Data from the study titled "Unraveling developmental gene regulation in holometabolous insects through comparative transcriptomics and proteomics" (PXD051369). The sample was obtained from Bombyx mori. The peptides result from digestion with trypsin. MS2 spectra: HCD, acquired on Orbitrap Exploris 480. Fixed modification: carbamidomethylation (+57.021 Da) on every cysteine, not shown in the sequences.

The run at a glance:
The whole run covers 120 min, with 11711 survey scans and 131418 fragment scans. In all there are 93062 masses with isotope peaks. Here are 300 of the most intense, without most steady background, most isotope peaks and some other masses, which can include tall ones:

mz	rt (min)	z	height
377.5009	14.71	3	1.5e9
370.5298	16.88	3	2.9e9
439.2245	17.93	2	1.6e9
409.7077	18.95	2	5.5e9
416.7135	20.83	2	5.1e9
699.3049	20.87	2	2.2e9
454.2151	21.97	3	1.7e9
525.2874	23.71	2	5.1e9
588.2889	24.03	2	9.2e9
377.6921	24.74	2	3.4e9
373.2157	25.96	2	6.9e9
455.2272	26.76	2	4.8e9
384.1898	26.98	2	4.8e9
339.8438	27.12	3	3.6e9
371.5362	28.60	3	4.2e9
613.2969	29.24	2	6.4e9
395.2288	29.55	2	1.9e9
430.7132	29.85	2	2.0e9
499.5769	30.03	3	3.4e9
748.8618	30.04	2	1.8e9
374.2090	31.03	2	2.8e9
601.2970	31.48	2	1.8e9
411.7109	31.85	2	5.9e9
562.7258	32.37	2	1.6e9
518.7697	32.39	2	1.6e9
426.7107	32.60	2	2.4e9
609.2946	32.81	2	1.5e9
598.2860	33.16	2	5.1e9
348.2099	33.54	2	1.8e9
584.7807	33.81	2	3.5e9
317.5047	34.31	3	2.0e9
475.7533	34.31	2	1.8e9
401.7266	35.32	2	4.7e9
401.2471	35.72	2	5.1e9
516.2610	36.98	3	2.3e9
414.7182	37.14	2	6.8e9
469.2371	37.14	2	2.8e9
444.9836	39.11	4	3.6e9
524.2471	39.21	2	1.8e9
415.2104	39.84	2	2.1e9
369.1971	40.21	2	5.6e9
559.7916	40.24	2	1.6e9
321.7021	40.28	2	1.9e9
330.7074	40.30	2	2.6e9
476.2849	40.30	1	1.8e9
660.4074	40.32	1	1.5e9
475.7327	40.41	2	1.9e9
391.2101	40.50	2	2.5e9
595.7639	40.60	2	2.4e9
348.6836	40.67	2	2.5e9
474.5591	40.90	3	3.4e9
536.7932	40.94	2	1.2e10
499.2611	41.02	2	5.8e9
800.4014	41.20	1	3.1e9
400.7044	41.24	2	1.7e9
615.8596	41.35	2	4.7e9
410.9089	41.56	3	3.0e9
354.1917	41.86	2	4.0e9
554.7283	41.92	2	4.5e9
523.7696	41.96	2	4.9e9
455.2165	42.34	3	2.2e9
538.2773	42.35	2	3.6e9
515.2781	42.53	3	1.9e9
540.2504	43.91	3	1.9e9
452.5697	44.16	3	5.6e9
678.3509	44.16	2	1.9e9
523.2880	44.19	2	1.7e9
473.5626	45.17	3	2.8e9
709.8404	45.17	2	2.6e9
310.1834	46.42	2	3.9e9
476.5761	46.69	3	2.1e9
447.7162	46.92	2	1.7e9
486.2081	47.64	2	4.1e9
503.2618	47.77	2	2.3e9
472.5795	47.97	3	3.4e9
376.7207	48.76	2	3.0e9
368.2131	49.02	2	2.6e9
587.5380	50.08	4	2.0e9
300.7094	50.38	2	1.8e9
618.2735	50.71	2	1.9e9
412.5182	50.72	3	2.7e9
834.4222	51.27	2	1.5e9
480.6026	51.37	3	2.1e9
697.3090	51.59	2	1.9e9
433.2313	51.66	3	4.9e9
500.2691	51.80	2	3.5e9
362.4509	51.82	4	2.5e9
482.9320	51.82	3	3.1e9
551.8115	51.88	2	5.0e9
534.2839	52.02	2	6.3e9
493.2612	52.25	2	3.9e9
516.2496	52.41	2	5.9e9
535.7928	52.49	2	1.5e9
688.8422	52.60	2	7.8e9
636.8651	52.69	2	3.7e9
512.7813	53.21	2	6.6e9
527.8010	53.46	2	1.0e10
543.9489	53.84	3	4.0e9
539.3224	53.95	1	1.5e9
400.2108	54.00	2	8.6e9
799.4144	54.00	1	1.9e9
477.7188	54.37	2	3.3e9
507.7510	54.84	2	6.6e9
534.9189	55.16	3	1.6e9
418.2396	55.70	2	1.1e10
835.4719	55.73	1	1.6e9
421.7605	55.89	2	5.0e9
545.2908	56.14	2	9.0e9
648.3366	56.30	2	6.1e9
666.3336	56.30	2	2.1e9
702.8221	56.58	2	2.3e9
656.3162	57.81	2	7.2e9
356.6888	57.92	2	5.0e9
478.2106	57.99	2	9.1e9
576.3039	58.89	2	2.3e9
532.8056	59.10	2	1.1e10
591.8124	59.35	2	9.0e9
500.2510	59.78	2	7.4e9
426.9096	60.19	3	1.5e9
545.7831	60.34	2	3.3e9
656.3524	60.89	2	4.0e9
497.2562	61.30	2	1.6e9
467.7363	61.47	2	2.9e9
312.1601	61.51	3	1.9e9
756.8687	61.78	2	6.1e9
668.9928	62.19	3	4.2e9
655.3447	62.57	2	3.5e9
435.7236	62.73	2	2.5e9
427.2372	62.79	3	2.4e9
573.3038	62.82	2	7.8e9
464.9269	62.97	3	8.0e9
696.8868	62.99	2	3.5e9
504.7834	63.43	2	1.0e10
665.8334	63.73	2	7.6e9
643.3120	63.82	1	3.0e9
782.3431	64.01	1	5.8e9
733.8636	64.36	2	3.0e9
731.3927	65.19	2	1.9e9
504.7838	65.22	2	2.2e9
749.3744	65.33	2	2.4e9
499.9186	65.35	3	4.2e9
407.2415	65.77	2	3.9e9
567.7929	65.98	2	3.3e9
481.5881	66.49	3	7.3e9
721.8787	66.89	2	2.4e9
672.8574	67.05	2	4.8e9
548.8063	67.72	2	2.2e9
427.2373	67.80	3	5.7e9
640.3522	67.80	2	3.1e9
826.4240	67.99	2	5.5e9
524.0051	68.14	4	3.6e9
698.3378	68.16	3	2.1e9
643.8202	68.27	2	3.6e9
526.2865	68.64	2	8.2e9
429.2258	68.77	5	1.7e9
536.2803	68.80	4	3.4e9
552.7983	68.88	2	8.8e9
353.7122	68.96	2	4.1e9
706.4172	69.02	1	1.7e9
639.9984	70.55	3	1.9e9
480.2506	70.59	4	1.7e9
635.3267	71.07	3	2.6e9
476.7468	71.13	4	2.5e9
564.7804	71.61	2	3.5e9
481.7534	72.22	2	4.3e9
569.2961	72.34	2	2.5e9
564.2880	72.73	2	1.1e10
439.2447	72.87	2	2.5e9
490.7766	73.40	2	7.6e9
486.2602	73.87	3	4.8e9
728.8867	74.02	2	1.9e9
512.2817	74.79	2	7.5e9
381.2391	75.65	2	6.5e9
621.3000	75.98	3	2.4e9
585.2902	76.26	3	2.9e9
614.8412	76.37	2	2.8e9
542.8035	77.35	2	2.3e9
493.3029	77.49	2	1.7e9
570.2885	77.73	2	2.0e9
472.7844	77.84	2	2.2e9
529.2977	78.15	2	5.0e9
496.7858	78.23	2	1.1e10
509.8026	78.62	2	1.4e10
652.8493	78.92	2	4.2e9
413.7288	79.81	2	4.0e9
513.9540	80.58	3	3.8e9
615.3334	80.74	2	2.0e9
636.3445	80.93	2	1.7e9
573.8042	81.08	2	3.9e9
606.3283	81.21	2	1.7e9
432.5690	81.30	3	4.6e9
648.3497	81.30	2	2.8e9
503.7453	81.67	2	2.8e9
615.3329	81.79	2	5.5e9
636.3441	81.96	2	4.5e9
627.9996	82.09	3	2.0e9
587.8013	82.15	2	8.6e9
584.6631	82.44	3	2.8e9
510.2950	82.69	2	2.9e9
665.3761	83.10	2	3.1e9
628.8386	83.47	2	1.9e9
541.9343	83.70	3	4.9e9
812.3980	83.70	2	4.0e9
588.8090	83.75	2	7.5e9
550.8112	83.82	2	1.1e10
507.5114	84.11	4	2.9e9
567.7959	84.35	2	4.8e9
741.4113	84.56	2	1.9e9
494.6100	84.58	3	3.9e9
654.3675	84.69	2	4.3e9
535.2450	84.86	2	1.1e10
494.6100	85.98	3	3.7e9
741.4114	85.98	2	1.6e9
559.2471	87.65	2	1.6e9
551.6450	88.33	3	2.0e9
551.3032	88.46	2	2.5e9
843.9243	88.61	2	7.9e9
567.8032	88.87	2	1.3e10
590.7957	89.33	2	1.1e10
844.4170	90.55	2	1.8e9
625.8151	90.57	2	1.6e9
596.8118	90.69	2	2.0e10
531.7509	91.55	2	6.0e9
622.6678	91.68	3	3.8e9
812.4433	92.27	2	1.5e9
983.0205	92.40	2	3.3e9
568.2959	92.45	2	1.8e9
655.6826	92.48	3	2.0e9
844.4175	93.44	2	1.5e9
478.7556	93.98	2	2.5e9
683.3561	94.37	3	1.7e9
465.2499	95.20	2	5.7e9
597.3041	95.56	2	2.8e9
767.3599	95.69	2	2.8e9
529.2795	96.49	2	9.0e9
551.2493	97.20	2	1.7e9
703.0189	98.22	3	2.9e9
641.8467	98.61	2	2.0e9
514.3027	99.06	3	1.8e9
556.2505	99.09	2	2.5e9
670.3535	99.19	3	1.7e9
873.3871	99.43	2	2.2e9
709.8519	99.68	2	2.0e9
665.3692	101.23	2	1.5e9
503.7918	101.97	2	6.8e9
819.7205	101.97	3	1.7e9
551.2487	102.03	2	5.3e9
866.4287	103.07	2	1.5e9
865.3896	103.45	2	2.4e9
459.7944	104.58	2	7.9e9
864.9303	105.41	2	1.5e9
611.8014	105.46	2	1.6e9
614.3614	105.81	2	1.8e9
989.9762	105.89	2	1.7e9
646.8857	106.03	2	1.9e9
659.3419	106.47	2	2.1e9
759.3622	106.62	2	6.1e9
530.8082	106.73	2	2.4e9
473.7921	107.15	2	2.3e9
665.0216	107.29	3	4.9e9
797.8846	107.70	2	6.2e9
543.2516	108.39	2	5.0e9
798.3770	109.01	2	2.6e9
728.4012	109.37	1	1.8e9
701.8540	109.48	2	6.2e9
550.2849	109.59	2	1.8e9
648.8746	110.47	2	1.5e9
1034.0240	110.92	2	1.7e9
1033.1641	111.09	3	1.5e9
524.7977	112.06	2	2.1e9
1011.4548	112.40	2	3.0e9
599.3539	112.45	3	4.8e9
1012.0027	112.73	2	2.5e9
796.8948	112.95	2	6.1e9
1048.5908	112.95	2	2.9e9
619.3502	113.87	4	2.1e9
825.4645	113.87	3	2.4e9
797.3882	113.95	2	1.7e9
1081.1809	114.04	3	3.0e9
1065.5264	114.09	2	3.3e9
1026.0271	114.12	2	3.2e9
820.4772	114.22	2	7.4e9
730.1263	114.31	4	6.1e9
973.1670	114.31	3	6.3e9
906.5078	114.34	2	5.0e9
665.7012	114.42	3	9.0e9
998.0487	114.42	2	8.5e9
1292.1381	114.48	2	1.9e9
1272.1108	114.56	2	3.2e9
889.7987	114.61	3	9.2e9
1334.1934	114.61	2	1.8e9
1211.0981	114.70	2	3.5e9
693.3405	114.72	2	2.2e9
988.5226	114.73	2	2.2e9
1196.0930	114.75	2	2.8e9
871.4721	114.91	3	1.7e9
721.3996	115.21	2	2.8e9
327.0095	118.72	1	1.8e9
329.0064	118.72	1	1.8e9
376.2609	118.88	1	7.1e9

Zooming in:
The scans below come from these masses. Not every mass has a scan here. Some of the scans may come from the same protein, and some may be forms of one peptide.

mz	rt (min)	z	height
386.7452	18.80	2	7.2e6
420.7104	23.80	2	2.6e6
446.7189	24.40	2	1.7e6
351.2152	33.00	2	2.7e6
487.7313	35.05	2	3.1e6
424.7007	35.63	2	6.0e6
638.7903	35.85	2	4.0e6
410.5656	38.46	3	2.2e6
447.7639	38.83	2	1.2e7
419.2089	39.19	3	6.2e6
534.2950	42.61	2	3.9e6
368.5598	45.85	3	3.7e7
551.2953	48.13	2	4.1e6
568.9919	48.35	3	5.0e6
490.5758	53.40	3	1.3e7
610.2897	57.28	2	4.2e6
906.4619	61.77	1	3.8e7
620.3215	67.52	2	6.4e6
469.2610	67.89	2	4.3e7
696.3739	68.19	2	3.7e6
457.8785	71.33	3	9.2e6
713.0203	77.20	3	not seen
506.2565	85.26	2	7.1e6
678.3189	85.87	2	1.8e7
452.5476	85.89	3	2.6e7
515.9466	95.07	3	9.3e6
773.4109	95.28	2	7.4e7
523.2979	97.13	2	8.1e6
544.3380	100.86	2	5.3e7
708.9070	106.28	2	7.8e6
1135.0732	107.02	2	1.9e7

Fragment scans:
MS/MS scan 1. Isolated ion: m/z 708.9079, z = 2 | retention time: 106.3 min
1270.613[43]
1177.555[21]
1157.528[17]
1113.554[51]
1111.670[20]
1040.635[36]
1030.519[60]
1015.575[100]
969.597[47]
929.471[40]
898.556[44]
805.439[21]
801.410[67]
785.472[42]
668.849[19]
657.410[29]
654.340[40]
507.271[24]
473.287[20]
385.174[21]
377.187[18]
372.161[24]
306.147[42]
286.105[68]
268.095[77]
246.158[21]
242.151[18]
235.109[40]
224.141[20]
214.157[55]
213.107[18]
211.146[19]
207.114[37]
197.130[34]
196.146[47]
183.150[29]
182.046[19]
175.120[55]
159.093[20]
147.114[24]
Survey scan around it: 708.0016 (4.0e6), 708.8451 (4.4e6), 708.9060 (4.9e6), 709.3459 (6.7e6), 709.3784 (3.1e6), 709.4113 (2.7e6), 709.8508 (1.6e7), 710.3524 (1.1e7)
Top candidate: AYAAAALQALGGLAR - 99%
Peak assignments: y1 at 175.120, y2 at 246.158, y5 at 473.287, y7 at 657.410, y8 at 785.472, y9 at 898.556, y10 at 969.597, y11 at 1040.635, y12 at 1111.670, b2 at 235.109, b3 at 306.147, b4 at 377.187, a2 at 207.114
Likely also present: QIM(ox)TQFFNFAR, 2+, precursor 709.85. Ions: b2 at 242.151, y4 at 507.271, y5 at 654.340, y6 at 801.410, y7 at 929.471, y8 at 1030.519, y9 at 1177.555

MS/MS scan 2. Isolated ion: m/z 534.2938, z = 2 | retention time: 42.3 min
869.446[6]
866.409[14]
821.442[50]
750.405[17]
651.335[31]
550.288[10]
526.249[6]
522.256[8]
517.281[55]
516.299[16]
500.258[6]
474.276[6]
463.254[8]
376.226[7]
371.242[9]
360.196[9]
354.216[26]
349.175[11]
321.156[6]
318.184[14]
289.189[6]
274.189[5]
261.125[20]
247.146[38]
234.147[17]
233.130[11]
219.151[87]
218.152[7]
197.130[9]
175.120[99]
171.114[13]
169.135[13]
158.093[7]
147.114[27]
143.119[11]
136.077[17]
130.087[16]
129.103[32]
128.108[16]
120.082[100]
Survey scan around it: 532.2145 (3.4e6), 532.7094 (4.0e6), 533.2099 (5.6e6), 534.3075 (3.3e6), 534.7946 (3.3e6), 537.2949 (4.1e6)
Top candidate: FVAVTSSSAAK - 99%
Peak assignments: y1 at 147.114, y2 at 218.152, y3 at 289.189, y4 at 376.226, y5 at 463.254, y6 at 550.288, y7 at 651.335, y8 at 750.405, y9 at 821.442, b2 at 247.146, b3 at 318.184, y1-H2O at 129.103, y1-NH3 at 130.087, a2 at 219.151, internal VA-CO at 143.119, internal VA at 171.114, imm F at 120.082

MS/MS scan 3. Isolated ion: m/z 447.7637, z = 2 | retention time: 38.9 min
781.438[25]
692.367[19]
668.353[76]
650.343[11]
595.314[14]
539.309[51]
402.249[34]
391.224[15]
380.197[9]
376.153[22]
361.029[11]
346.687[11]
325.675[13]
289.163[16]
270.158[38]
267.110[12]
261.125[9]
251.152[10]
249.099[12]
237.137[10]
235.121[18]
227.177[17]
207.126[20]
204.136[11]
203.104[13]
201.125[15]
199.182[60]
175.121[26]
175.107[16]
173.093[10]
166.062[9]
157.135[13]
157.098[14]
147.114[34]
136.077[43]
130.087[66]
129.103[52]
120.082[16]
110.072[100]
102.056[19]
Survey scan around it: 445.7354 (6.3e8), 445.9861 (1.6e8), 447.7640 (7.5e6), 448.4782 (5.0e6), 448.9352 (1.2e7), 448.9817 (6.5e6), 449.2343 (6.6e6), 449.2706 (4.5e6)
Top candidate: LLEHLNR - 99%
Peak assignments: y1 at 175.121, y2 at 289.163, y3 at 402.249, y4 at 539.309, y4^2 at 270.158, y5 at 668.353, y6 at 781.438, y6^2 at 391.224, b2 at 227.177, y5-H2O at 650.343, y5-H2O^2 at 325.675, a2 at 199.182, internal EH-H2O at 249.099, internal HL at 251.152, internal EH at 267.110, internal LEH at 380.197, imm E at 102.056, imm H at 110.072

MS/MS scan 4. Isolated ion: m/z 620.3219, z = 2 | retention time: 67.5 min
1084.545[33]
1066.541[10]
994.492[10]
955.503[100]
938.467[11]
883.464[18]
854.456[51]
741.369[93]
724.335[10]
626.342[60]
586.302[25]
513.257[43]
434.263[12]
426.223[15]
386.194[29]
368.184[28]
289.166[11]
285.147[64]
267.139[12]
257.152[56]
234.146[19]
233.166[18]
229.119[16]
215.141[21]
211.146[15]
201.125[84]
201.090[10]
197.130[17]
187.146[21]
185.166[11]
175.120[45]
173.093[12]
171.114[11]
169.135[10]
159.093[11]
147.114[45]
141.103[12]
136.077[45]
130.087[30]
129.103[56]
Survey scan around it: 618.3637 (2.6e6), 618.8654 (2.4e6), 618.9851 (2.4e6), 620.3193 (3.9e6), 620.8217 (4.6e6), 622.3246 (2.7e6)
Top candidate: DLQNSTFSISK - 90%
Peak assignments: y1 at 147.114, y2 at 234.146, y4 at 434.263, y8 at 883.464, b2 at 229.119, y1-H2O at 129.103, y1-NH3 at 130.087, y9-NH3 at 994.492, a2 at 201.125

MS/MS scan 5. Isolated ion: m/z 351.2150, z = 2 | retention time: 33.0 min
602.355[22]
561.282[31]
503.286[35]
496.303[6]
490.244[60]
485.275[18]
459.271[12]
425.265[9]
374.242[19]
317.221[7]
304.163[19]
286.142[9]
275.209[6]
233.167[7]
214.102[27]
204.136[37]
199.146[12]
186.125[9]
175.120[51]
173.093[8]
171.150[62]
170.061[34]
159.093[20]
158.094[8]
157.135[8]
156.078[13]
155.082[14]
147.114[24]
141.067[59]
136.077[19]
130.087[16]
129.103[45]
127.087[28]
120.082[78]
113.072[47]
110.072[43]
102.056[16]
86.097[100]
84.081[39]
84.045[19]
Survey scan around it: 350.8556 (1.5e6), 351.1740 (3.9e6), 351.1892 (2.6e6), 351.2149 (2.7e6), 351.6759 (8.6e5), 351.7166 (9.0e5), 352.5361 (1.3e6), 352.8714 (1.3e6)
Top candidate: VVEGLGK - 99%
Peak assignments: y1 at 147.114, y2 at 204.136, y3 at 317.221, y4 at 374.242, y5 at 503.286, y6 at 602.355, b2 at 199.146, y1-H2O at 129.103, y1-NH3 at 130.087, y2-H2O at 186.125, y5-H2O at 485.275, a2 at 171.150, internal VEG at 286.142, imm E-H2O at 84.045, imm K-NH3 at 84.081, imm L/I at 86.097, imm E at 102.056

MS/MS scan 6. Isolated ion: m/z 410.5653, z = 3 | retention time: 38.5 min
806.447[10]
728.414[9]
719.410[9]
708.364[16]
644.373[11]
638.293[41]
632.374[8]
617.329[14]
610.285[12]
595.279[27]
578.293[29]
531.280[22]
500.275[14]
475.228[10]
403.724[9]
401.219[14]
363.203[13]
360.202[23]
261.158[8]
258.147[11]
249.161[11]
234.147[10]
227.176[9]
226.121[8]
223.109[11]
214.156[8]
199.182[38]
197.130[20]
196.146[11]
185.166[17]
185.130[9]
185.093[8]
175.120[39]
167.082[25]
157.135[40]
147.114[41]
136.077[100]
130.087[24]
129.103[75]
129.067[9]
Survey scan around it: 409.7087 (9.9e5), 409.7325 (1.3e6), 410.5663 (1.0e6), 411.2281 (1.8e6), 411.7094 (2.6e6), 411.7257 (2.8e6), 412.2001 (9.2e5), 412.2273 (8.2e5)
Top candidate: KEELIAEQAAK - 90%
Peak assignments: y1 at 147.114, y6 at 617.329, b2 at 258.147, b4 at 500.275, y1-H2O at 129.103, y1-NH3 at 130.087, b3-H2O^2 at 185.093

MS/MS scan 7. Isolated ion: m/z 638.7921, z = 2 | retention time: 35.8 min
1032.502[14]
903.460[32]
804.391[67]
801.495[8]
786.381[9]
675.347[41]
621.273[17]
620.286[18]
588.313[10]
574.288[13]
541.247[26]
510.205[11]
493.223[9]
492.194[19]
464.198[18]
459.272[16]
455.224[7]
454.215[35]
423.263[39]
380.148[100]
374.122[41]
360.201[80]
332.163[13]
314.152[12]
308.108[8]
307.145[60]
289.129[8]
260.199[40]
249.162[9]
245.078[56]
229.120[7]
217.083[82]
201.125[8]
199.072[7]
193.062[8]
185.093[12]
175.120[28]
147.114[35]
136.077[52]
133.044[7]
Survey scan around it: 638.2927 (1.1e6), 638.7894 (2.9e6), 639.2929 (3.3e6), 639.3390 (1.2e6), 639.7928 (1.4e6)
Top candidate: DEEVESEAVNR - 98%
Peak assignments: y1 at 175.120, y4 at 459.272, y5 at 588.313, y6 at 675.347, y7 at 804.391, y8 at 903.460, y9 at 1032.502, b2 at 245.078, b3 at 374.122, y7-H2O at 786.381, a2 at 217.083

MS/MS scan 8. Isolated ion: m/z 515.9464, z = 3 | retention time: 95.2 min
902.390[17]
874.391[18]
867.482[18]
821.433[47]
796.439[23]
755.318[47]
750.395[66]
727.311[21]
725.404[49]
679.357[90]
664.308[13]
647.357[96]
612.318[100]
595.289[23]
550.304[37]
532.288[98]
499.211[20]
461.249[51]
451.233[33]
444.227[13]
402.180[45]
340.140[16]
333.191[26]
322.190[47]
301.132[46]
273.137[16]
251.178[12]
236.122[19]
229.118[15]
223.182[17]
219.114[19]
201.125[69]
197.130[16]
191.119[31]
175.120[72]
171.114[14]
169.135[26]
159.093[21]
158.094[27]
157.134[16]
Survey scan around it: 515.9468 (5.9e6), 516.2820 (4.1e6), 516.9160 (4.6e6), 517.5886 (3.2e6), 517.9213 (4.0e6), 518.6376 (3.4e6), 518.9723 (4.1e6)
Top candidate: HYTPLLAAFAQSAR - 99%
Peak assignments: y1 at 175.120, y3 at 333.191, y4 at 461.249, y5 at 532.288, y6 at 679.357, y7 at 750.395, y8 at 821.433, b2 at 301.132, b3 at 402.180, b5 at 612.318, b6 at 725.404, b7 at 796.439, b8 at 867.482, y1-NH3 at 158.094, y4-NH3 at 444.227, a2 at 273.137, internal AF-CO at 191.119, internal AF at 219.114

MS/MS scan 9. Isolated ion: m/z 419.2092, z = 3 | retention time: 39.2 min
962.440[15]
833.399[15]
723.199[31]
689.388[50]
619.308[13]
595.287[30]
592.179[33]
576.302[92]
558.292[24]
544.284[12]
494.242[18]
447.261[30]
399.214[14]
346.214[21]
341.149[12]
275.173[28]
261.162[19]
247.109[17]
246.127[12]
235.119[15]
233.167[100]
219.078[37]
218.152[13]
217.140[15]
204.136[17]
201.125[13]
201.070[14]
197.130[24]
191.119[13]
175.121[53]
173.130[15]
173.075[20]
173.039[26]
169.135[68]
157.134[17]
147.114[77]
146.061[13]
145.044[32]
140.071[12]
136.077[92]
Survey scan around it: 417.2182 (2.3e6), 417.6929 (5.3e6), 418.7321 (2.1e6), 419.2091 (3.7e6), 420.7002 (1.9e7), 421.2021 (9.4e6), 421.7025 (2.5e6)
Top candidate: PPVETHTFGRD - 60%; something unlisted - 40%
Peak assignments: y4 at 494.242, y5 at 595.287, y7 at 833.399, y8 at 962.440

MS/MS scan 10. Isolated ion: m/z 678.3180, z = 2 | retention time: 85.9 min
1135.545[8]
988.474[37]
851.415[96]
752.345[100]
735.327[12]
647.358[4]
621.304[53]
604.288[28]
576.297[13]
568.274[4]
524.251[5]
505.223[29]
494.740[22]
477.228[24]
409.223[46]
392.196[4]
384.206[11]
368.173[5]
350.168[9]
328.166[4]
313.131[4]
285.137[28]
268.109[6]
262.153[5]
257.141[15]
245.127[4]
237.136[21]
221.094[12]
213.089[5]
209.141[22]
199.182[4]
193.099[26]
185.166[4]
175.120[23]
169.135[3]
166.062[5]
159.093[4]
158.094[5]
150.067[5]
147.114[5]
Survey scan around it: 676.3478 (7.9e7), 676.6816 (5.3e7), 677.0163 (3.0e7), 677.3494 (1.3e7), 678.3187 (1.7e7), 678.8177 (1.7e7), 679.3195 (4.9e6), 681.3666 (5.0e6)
Top candidate: GYFHVMPDFSR - 99%
Peak assignments: y1 at 175.120, y2 at 262.153, y3 at 409.223, y4 at 524.251, y5 at 621.304, y6 at 752.345, y7 at 851.415, y8 at 988.474, y8^2 at 494.740, y9 at 1135.545, y9^2 at 568.274, b2 at 221.094, b4 at 505.223, b5 at 604.288, b6 at 735.327, b6^2 at 368.173, y1-NH3 at 158.094, y2-NH3 at 245.127, y3-NH3 at 392.196, a2 at 193.099, a4 at 477.228, a5 at 576.297, internal HV-CO at 209.141, internal PD at 213.089, internal HV at 237.136, internal FH-CO at 257.141, internal FH at 285.137, internal FHV at 384.206

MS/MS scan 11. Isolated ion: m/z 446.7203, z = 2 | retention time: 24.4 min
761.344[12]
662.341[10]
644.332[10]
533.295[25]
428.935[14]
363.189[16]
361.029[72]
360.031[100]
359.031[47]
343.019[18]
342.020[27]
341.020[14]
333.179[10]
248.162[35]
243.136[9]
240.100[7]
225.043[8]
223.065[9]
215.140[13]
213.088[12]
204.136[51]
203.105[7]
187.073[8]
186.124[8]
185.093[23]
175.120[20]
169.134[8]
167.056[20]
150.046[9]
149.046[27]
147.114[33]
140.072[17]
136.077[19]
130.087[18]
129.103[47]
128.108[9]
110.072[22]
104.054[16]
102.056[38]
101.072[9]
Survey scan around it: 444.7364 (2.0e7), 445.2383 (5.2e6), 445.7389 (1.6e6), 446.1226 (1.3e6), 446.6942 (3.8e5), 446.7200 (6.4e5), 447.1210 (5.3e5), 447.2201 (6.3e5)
Top candidate: ETEGLDTK - 95%
Peak assignments: y1 at 147.114, y2 at 248.162, y3 at 363.189, y5 at 533.295, y6 at 662.341, y1-H2O at 129.103, y1-NH3 at 130.087, y6-H2O at 644.332, b2-H2O at 213.088, a1 at 102.056, a2 at 203.105

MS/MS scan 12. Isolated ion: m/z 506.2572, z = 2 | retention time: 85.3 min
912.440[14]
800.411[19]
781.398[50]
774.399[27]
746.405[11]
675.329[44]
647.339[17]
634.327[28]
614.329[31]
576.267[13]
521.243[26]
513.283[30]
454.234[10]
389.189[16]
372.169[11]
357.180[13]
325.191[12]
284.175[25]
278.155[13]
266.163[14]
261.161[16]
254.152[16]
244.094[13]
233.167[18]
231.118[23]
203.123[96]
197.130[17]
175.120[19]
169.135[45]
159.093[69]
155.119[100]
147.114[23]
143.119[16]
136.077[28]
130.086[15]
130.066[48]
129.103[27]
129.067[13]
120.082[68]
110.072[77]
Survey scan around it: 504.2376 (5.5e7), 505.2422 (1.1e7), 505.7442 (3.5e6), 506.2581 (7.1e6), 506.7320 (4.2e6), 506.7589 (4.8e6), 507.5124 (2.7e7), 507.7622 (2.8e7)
Top candidate: VMFLDQMK - 99%
Peak assignments: y1 at 147.114, y2 at 278.155, y4 at 521.243, y5 at 634.327, y6 at 781.398, y7 at 912.440, b2 at 231.118, y1-H2O at 129.103, y1-NH3 at 130.086, y3-NH3 at 389.189, a2 at 203.123, internal LDQ at 357.180, imm F at 120.082

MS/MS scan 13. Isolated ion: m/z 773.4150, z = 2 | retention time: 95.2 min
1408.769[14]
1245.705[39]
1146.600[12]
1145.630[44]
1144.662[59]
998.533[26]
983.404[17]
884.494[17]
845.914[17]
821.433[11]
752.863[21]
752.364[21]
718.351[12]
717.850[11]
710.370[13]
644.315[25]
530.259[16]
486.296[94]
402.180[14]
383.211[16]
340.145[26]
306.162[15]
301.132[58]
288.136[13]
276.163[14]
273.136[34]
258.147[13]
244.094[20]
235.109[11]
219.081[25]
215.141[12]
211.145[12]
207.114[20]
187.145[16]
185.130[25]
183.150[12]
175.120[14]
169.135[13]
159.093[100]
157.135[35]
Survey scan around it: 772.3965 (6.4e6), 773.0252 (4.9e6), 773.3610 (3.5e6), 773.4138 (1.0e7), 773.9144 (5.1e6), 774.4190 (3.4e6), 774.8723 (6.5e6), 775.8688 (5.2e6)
Same neutral mass as scan 8, in a different charge state and at about the same time. Shared peaks include scan 8's b2, b3, y1 and y8.
Top candidate: HYTPLLAAFAQSAR - 90%
Peak assignments: y1 at 175.120, y8 at 821.433, y11 at 1144.662, y12 at 1245.705, y13 at 1408.769, b2 at 301.132, b3 at 402.180, a2 at 273.136

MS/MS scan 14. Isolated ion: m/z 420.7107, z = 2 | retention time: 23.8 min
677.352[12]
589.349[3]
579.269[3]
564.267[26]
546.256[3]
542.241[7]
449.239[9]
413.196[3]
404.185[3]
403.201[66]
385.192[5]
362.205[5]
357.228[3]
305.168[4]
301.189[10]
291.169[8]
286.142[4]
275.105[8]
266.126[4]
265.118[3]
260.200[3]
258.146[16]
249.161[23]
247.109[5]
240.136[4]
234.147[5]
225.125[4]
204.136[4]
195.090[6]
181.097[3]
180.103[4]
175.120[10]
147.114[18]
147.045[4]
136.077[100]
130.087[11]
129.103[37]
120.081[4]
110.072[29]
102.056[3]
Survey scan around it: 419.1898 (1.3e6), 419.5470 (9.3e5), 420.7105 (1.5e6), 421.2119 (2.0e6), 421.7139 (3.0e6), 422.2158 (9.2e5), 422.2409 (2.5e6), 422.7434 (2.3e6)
Top candidate: YLDSAGSK - 99%
Peak assignments: y1 at 147.114, y2 at 234.147, y3 at 291.169, y4 at 362.205, y5 at 449.239, y5^2 at 225.125, y6 at 564.267, y7 at 677.352, y1-H2O at 129.103, y1-NH3 at 130.087, y6-H2O at 546.256, a2 at 249.161, imm Y at 136.077

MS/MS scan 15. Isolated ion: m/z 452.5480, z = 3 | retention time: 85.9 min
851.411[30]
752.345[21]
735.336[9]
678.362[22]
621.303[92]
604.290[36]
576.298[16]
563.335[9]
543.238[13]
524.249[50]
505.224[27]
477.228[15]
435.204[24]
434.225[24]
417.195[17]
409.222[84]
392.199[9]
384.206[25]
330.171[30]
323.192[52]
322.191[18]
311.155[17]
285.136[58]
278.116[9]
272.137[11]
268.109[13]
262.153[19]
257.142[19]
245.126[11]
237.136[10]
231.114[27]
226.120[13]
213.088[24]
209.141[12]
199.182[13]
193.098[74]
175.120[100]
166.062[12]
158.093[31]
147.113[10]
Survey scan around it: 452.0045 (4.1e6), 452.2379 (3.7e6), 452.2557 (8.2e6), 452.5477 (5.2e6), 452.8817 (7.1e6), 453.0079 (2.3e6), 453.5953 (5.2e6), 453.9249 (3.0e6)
The same neutral mass as scan 10, at another charge and at about the same time. The peaks in common include that scan's b6, y1, y2, y3, y4, y5, y6 and y7.
Top candidate: GYFHVMPDFSR - 99%
Peak assignments: y1 at 175.120, y2 at 262.153, y3 at 409.222, y4 at 524.249, y5 at 621.303, y5^2 at 311.155, y6 at 752.345, y7 at 851.411, b4 at 505.224, b5 at 604.290, b6 at 735.336, y1-NH3 at 158.093, y2-NH3 at 245.126, y3-NH3 at 392.199, a2 at 193.098, a4 at 477.228, a5 at 576.298, internal HV-CO at 209.141, internal PD at 213.088, internal HV at 237.136, internal FH-CO at 257.142, internal FH at 285.136, internal FHV at 384.206

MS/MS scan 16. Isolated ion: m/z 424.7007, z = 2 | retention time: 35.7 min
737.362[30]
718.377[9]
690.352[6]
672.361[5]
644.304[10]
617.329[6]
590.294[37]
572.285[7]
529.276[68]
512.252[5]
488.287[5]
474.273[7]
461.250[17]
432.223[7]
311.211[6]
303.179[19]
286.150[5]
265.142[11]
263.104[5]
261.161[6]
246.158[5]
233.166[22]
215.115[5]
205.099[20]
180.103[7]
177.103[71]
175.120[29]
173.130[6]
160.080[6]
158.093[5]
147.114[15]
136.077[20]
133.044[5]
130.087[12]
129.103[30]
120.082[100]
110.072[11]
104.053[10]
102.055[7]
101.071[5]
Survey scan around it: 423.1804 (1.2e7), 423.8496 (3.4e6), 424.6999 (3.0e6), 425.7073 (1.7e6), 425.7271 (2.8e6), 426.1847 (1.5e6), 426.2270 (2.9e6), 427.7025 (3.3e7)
Top candidate: GFDPEQR - 99%
Peak assignments: y1 at 175.120, y2 at 303.179, y3 at 432.223, y4 at 529.276, y4^2 at 265.142, y5 at 644.304, b2 at 205.099, y1-NH3 at 158.093, y2-NH3 at 286.150, y4-NH3 at 512.252, a2 at 177.103, internal FD at 263.104, imm Q at 101.071, imm E at 102.055, imm F at 120.082

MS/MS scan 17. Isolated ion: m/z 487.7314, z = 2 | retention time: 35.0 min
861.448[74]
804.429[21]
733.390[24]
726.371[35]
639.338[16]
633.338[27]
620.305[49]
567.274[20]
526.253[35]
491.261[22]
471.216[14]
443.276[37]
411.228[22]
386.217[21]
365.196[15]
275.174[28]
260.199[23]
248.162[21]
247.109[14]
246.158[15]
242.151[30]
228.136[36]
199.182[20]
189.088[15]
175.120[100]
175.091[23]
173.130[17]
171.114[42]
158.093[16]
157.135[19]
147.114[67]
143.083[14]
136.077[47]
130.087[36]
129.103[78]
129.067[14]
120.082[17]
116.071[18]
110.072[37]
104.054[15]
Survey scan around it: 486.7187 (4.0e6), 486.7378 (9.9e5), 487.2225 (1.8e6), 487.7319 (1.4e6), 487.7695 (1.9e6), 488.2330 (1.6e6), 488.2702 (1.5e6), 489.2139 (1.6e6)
Top candidate: M(ox)TSIDYTK - 99%
Peak assignments: y1 at 147.114, y2 at 248.162, y3 at 411.228, y4 at 526.253, y5 at 639.338, y6 at 726.371, y1-H2O at 129.103, y1-NH3 at 130.087, imm M at 104.054, imm Y at 136.077
Likely also present: IGAIEQSTR, 2+, precursor 487.77. Ions: b2 at 171.114, y1 at 175.120, b3 at 242.151, y4 at 491.261, y5 at 620.305, y6 at 733.390, y7 at 804.429, y8 at 861.448

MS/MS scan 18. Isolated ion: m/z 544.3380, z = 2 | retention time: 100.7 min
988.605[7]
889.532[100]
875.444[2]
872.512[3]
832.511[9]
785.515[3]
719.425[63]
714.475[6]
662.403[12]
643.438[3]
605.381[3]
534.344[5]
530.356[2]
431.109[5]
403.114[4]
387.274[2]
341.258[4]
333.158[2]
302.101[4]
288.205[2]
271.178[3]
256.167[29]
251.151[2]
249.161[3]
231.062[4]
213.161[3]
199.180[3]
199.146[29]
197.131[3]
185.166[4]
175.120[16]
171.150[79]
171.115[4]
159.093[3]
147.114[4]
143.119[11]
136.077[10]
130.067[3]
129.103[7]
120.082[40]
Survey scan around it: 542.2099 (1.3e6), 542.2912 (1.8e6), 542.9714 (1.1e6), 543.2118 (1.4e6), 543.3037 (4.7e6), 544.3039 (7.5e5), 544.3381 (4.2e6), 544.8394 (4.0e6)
Top candidate: VVGLGGAFVLR - 99%
Peak assignments: y1 at 175.120, y2 at 288.205, y3 at 387.274, y4 at 534.344, y5 at 605.381, y6 at 662.403, y7 at 719.425, y8 at 832.511, y9 at 889.532, y10 at 988.605, b2 at 199.146, b3 at 256.167, y2-NH3 at 271.178, y9-NH3 at 872.512, a2 at 171.150, internal GL-CO at 143.119, internal GL at 171.115, internal VL-CO at 185.166, internal VL at 213.161, internal GGAF at 333.158, imm F at 120.082

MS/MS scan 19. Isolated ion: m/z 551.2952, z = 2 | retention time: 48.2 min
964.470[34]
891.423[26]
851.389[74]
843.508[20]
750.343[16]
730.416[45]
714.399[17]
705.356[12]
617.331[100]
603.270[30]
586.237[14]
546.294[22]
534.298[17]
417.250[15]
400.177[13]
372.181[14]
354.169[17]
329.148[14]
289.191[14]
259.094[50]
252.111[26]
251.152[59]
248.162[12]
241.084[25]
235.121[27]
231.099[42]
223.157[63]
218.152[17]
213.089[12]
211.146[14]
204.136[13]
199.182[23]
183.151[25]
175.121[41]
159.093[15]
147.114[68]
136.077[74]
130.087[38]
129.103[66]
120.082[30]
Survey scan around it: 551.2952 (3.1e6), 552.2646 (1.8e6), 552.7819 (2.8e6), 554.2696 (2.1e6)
Relative to scan 6, this peptide measures about 128.10 Da lighter. The peaks in common include that scan's y1 and y6. Moved by the same mass: scan 6's b4 to 372.181 (b3 here).
Top candidate: EELIAEQAAK - 99%
Peak assignments: y1 at 147.114, y2 at 218.152, y3 at 289.191, y4 at 417.250, y5 at 546.294, y6 at 617.331, y7 at 730.416, y8 at 843.508, b2 at 259.094, b3 at 372.181, y1-H2O at 129.103, y1-NH3 at 130.087, b2-H2O at 241.084, b3-H2O at 354.169, a2 at 231.099, internal AEQ at 329.148

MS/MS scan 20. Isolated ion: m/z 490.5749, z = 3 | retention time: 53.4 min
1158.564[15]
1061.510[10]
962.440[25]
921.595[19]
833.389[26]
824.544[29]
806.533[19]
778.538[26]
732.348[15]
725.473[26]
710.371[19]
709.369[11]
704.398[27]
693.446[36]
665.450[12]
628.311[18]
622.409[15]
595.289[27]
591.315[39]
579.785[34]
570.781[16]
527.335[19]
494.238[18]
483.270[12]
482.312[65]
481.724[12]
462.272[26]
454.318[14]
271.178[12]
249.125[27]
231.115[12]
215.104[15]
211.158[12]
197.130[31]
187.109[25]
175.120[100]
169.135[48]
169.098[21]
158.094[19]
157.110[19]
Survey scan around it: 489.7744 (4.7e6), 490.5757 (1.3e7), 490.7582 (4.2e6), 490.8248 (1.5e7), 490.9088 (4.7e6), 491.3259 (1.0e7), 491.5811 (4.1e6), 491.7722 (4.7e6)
Top candidate: VDPPVETHTFGRD - 99%
Peak assignments: y4 at 494.238, y5 at 595.289, y6 at 732.348, y7 at 833.389, y8 at 962.440, y8^2 at 481.724, y9 at 1061.510, y10 at 1158.564, y10^2 at 579.785, y11^2 at 628.311, b2 at 215.104, y10-H2O^2 at 570.781, a2 at 187.109
Likely also present: RVVVPAALR, 2+, precursor 490.83. Ions: y1 at 175.120, b4 at 454.318, y5 at 527.335, b6 at 622.409, b7 at 693.446, y7 at 725.473, b8 at 806.533, y8 at 824.544

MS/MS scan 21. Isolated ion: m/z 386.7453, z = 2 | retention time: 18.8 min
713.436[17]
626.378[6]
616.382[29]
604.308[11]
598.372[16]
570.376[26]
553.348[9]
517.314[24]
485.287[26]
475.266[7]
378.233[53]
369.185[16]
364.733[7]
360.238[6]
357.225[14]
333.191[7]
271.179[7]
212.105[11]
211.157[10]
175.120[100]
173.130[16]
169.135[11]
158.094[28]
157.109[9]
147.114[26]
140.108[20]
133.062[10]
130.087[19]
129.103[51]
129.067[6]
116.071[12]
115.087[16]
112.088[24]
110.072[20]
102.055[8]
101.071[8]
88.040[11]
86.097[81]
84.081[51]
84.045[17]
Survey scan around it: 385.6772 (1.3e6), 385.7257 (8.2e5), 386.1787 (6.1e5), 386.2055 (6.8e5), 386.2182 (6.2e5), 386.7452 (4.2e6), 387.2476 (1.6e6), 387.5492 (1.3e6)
Top candidate: RLSAGLR - 90%
Peak assignments: y1 at 175.120, y6 at 616.382, b3 at 357.225, b5 at 485.287, b6 at 598.372, y1-H2O at 157.109, y1-NH3 at 158.094, y2-NH3 at 271.179, a6 at 570.376, parent-NH3^2 at 378.233, internal AG-CO at 101.071, internal AG at 129.067, imm L/I at 86.097, imm R-NH3 at 112.088

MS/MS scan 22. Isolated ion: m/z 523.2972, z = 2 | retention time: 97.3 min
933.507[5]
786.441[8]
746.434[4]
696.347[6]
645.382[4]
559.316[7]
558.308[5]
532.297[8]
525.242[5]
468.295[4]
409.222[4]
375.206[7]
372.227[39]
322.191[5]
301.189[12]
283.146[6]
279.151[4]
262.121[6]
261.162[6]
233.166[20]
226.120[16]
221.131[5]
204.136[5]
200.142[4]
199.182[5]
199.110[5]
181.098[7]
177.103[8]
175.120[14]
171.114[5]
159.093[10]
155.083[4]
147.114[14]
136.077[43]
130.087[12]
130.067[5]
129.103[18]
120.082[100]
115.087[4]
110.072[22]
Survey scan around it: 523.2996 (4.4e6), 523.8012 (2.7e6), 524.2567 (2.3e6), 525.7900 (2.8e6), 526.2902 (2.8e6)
Top candidate: IFNLWPQK - 99%
Peak assignments: y1 at 147.114, y3 at 372.227, y4 at 558.308, b2 at 261.162, b3 at 375.206, y1-H2O at 129.103, y1-NH3 at 130.087, a2 at 233.166, internal PQ at 226.120, internal FN at 262.121, imm F at 120.082, imm W at 159.093

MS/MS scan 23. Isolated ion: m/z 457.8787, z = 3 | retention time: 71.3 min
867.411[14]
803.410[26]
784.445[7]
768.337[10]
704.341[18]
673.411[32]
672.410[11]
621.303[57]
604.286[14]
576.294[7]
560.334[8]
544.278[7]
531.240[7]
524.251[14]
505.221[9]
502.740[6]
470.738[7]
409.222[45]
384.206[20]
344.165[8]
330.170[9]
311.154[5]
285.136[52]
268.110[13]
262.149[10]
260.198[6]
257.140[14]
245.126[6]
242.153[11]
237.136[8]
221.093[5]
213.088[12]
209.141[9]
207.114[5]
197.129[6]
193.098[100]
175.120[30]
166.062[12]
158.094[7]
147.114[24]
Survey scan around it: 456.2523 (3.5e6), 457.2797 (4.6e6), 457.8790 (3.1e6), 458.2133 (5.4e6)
Against scan 15, the neutral mass is about 15.99 Da heavier. Recurring here: scan 15's b4, b5, y1, y2, y3, y4, y5 and y5^2. Shifted by that mass: scan 15's y6 to 768.337, y7 to 867.411.
Top candidate: GYFHVM(ox)PDFSR - 99%
Peak assignments: y1 at 175.120, y2 at 262.149, y3 at 409.222, y4 at 524.251, y5 at 621.303, y5^2 at 311.154, y6 at 768.337, y7 at 867.411, y8^2 at 502.740, b2 at 221.093, b4 at 505.221, b5 at 604.286, y1-NH3 at 158.094, y2-NH3 at 245.126, y6-CH4SO at 704.341, y7-CH4SO at 803.410, y8-CH4SO^2 at 470.738, a2 at 193.098, a5 at 576.294, internal HV-CO at 209.141, internal PD at 213.088, internal HV at 237.136, internal FH-CO at 257.140, internal FH at 285.136, internal VM(ox)P at 344.165, internal FHV at 384.206, internal FHVM(ox) at 531.240

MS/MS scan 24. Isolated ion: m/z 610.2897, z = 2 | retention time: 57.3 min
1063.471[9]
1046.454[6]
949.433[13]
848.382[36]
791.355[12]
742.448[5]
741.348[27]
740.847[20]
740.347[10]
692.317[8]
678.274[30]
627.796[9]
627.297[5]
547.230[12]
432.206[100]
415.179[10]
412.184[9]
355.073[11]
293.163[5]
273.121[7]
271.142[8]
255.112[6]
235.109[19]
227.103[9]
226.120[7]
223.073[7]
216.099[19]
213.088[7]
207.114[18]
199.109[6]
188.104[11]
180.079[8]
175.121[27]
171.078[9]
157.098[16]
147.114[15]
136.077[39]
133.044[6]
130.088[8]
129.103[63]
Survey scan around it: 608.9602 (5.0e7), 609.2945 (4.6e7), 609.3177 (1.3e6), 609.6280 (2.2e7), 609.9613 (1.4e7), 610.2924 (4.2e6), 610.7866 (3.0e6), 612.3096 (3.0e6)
Top candidate: GVNTGIMDPCR - 90%
Peak assignments: y1 at 175.121, y3 at 432.206, y4 at 547.230, y5 at 678.274, y6 at 791.355, y7 at 848.382, y8 at 949.433, y9 at 1063.471, b2 at 157.098, b3 at 271.142, y3-NH3 at 415.179, y9-NH3 at 1046.454, b5-NH3 at 412.184, a2 at 129.103, internal NT-CO at 188.104, internal DP at 213.088, internal NT at 216.099, internal NTG-H2O at 255.112, internal NTG at 273.121, imm C(cam) at 133.044

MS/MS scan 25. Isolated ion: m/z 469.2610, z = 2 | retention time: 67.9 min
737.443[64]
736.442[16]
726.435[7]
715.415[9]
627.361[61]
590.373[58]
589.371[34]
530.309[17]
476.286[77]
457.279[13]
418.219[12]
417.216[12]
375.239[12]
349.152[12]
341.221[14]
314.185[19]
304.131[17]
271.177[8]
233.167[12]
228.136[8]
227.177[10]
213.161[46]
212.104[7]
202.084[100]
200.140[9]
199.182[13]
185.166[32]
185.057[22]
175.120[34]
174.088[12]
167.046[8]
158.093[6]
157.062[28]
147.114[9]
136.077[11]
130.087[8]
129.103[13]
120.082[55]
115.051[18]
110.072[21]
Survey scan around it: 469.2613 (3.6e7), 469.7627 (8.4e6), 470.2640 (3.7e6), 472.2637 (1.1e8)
Top candidate: SNFITSIR - 99%
Peak assignments: y1 at 175.120, y3 at 375.239, y4 at 476.286, y5 at 589.371, y6 at 736.442, b2 at 202.084, b3 at 349.152, y1-NH3 at 158.093, y2-NH3 at 271.177, b2-NH3 at 185.057, a2 at 174.088, imm F at 120.082

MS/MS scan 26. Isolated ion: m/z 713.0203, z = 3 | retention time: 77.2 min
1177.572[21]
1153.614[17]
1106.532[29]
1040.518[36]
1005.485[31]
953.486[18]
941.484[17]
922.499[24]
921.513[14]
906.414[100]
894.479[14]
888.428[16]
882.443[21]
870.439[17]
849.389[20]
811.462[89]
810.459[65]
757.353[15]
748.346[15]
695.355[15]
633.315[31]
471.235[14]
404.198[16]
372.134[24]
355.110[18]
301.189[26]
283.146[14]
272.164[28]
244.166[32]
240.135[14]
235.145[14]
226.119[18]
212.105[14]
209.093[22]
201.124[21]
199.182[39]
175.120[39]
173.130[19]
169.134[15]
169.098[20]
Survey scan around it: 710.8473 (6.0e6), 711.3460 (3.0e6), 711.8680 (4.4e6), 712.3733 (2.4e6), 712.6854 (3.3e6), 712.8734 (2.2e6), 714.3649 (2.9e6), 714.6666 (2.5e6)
Top candidate: QPVYGETLAATVGTDGTHYR selected as M+1 - 90%
Peak assignments: y1 at 175.120, y5 at 633.315, y6 at 748.346, y7 at 849.389, y8 at 906.414, y9 at 1005.485, y10 at 1106.532, y11 at 1177.572, b2 at 226.119, b2-NH3 at 209.093, b7-H2O at 757.353, b8-H2O at 870.439, b9-H2O at 941.484, internal ATV at 272.164

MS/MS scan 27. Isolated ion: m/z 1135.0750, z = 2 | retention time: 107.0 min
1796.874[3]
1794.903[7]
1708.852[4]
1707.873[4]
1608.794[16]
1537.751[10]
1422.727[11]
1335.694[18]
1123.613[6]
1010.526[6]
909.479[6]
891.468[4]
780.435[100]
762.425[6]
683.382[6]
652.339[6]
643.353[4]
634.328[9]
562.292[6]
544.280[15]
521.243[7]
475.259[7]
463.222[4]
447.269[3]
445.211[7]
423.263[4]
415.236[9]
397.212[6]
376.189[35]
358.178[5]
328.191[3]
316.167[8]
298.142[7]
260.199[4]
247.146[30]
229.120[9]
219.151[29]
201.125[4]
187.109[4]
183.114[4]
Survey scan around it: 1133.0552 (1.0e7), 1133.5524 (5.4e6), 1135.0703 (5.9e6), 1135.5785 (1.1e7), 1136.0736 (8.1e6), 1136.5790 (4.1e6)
Top candidate: FVEVSVADSPDLTEPPYYLK - 99%
Peak assignments: y2 at 260.199, y3 at 423.263, y5 at 683.382, y6 at 780.435, y7 at 909.479, y8 at 1010.526, y9 at 1123.613, y11 at 1335.694, y12 at 1422.727, y13 at 1537.751, y14 at 1608.794, y15 at 1707.873, y16 at 1794.903, b2 at 247.146, b3 at 376.189, b4 at 475.259, b5 at 562.292, y7-H2O at 891.468, b3-H2O at 358.178, b5-H2O at 544.280, b6-H2O at 643.353, a2 at 219.151, internal VS at 187.109, internal VE-CO at 201.125, internal VE at 229.120, internal VEV at 328.191, internal PPYY at 521.243, internal PPYYL at 634.328

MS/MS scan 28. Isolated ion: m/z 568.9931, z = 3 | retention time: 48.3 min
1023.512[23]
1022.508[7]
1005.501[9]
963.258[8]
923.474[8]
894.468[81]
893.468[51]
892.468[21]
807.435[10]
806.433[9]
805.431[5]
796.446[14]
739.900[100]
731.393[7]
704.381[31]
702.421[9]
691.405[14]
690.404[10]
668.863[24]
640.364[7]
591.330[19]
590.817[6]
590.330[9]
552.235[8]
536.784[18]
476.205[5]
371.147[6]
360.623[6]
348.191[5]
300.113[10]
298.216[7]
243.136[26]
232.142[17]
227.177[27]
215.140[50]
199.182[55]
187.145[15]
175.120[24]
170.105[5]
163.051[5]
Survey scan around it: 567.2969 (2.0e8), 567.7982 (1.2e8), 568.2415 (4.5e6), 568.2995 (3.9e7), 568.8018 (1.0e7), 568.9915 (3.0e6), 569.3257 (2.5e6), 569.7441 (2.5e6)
Top candidate: LLAAGVTRPEGHQLSR - 99%
Peak assignments: y1 at 175.120, y8 at 923.474, y10^2 at 590.817, y12^2 at 668.863, y13^2 at 704.381, y14^2 at 739.900, y15^2 at 796.446, b2 at 227.177, b3 at 298.216, y14-NH3^2 at 731.393, a2 at 199.182

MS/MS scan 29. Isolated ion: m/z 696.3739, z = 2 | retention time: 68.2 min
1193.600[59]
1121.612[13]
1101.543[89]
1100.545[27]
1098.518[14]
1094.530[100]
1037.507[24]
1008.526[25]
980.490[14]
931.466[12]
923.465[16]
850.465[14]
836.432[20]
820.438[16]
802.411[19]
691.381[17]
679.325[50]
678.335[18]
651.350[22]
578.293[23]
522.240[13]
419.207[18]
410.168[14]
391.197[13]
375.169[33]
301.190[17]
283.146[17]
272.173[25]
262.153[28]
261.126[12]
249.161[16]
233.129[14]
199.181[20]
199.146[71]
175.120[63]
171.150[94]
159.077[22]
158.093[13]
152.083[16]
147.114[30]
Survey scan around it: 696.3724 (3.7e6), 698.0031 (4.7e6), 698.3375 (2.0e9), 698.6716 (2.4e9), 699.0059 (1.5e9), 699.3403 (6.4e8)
Top candidate: VVVGGGSGQFLESR - 99%
Peak assignments: y1 at 175.120, y2 at 262.153, y3 at 391.197, y5 at 651.350, y7 at 836.432, y8 at 923.465, y9 at 980.490, y10 at 1037.507, y11 at 1094.530, y12 at 1193.600, b2 at 199.146, y1-NH3 at 158.093, a2 at 171.150

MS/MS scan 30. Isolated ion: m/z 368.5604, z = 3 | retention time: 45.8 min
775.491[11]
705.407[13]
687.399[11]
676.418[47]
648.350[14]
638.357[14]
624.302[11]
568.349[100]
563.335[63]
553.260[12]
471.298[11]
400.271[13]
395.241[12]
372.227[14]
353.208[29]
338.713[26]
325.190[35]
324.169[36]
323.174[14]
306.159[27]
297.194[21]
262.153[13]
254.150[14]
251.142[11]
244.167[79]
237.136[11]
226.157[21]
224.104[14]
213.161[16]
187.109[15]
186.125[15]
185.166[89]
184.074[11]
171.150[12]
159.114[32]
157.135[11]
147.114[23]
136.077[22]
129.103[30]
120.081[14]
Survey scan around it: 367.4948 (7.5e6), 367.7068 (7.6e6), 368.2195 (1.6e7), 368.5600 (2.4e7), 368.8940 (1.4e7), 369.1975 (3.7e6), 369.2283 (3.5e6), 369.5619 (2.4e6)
Top candidate: IVSVHPVGAPK - 99%
Peak assignments: y1 at 147.114, y2 at 244.167, y4 at 372.227, y5 at 471.298, y6 at 568.349, y7 at 705.407, y7^2 at 353.208, b2 at 213.161, b8^2 at 395.241, y1-H2O at 129.103, y2-H2O at 226.157, y3-H2O at 297.194, a2 at 185.166, internal PVG at 254.150, internal SVH-H2O at 306.159, internal SVH at 324.169, internal PVGA at 325.190
Likely also present: NNVVLYRPK, 3+, precursor 368.22. Ions: y3 at 400.271, y4 at 563.335, y5 at 676.418, y6 at 775.491

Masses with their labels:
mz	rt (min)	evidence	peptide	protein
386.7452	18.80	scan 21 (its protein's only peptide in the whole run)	RLSAGLR	Uncharacterized protein (A0A8R2AGR0) (rests on one peptide)
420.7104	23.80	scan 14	YLDSAGSK	Eukaryotic initiation factor 5C (A0FDQ2)
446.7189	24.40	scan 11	ETEGLDTK	dihydropyrimidinase (A0A8R2AL95)
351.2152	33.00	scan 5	VVEGLGK	dihydropyrimidinase (A0A8R2AL95)
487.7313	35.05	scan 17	M(ox)TSIDYTK	DUF1907 domain-containing protein (A0A8R2QUA0)
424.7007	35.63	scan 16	GFDPEQR	Eukaryotic initiation factor 5C (A0FDQ2)
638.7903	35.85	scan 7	DEEVESEAVNR	dihydropyrimidinase (A0A8R2AL95)
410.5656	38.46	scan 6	KEELIAEQAAK	Eukaryotic initiation factor 5C (A0FDQ2)
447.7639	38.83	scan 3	LLEHLNR	DUF1907 domain-containing protein (A0A8R2QUA0)
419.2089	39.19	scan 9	PPVETHTFGRD (uncertain)	DUF1907 domain-containing protein (A0A8R2QUA0), if the peptide is right
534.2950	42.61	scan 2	FVAVTSSSAAK	dihydropyrimidinase (A0A8R2AL95)
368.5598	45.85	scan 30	IVSVHPVGAPK	DUF1907 domain-containing protein (A0A8R2QUA0)
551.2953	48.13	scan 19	EELIAEQAAK	Eukaryotic initiation factor 5C (A0FDQ2)
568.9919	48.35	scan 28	LLAAGVTRPEGHQLSR	dihydropyrimidinase (A0A8R2AL95)
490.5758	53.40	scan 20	VDPPVETHTFGRD	DUF1907 domain-containing protein (A0A8R2QUA0)
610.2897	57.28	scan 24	GVNTGIMDPCR	dihydropyrimidinase (A0A8R2AL95)
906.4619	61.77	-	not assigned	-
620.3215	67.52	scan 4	DLQNSTFSISK	dihydropyrimidinase (A0A8R2AL95)
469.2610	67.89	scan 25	SNFITSIR	DUF1907 domain-containing protein (A0A8R2QUA0)
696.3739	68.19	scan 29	VVVGGGSGQFLESR	PX domain-containing protein (A0A8R2R6D4)
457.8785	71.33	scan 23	GYFHVM(ox)PDFSR	DUF1907 domain-containing protein (A0A8R2QUA0)
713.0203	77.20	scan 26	QPVYGETLAATVGTDGTHYR selected as M+1	dihydropyrimidinase (A0A8R2AL95)
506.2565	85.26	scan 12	VMFLDQMK	Eukaryotic initiation factor 5C (A0FDQ2)
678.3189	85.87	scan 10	GYFHVMPDFSR	DUF1907 domain-containing protein (A0A8R2QUA0)
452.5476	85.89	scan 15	GYFHVMPDFSR	DUF1907 domain-containing protein (A0A8R2QUA0)
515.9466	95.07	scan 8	HYTPLLAAFAQSAR	Eukaryotic initiation factor 5C (A0FDQ2)
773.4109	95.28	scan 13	HYTPLLAAFAQSAR	Eukaryotic initiation factor 5C (A0FDQ2)
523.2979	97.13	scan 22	IFNLWPQK	dihydropyrimidinase (A0A8R2AL95)
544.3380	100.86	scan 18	VVGLGGAFVLR	DUF1907 domain-containing protein (A0A8R2QUA0)
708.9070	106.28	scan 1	AYAAAALQALGGLAR	PX domain-containing protein (A0A8R2R6D4)
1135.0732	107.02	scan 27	FVEVSVADSPDLTEPPYYLK	DUF1907 domain-containing protein (A0A8R2QUA0)

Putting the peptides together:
- Scans 1 and 29: 2 peptides of PX domain-containing protein (A0A8R2R6D4). These scans cover residues 78-91 and 301-315 of its 343 residues.
- Scans 2, 4, 5, 7, 11, 22, 24, 26 and 28: 9 peptides of dihydropyrimidinase (A0A8R2AL95). These scans cover residues 216-242, 277-296, 374-403, 466-472 and 549-567 of its 584 residues.
- Scans 3, 10, 15, 17, 18, 20, 23, 25, 27 and 30: 8 peptides of DUF1907 domain-containing protein (101745847, A0A8R2QUA0). These scans cover residues 27-34, 64-83, 117-123, 162-172, 217-224, 235-245, 249-259 and 341-353 of its 353 residues. Scan 9 may belong here too.
- Scans 6, 8, 12, 13, 14, 16 and 19: 6 peptides of Eukaryotic initiation factor 5C (778502, A0FDQ2). These scans cover residues 52-59, 142-148, 310-320, 324-337 and 392-399 of its 419 residues.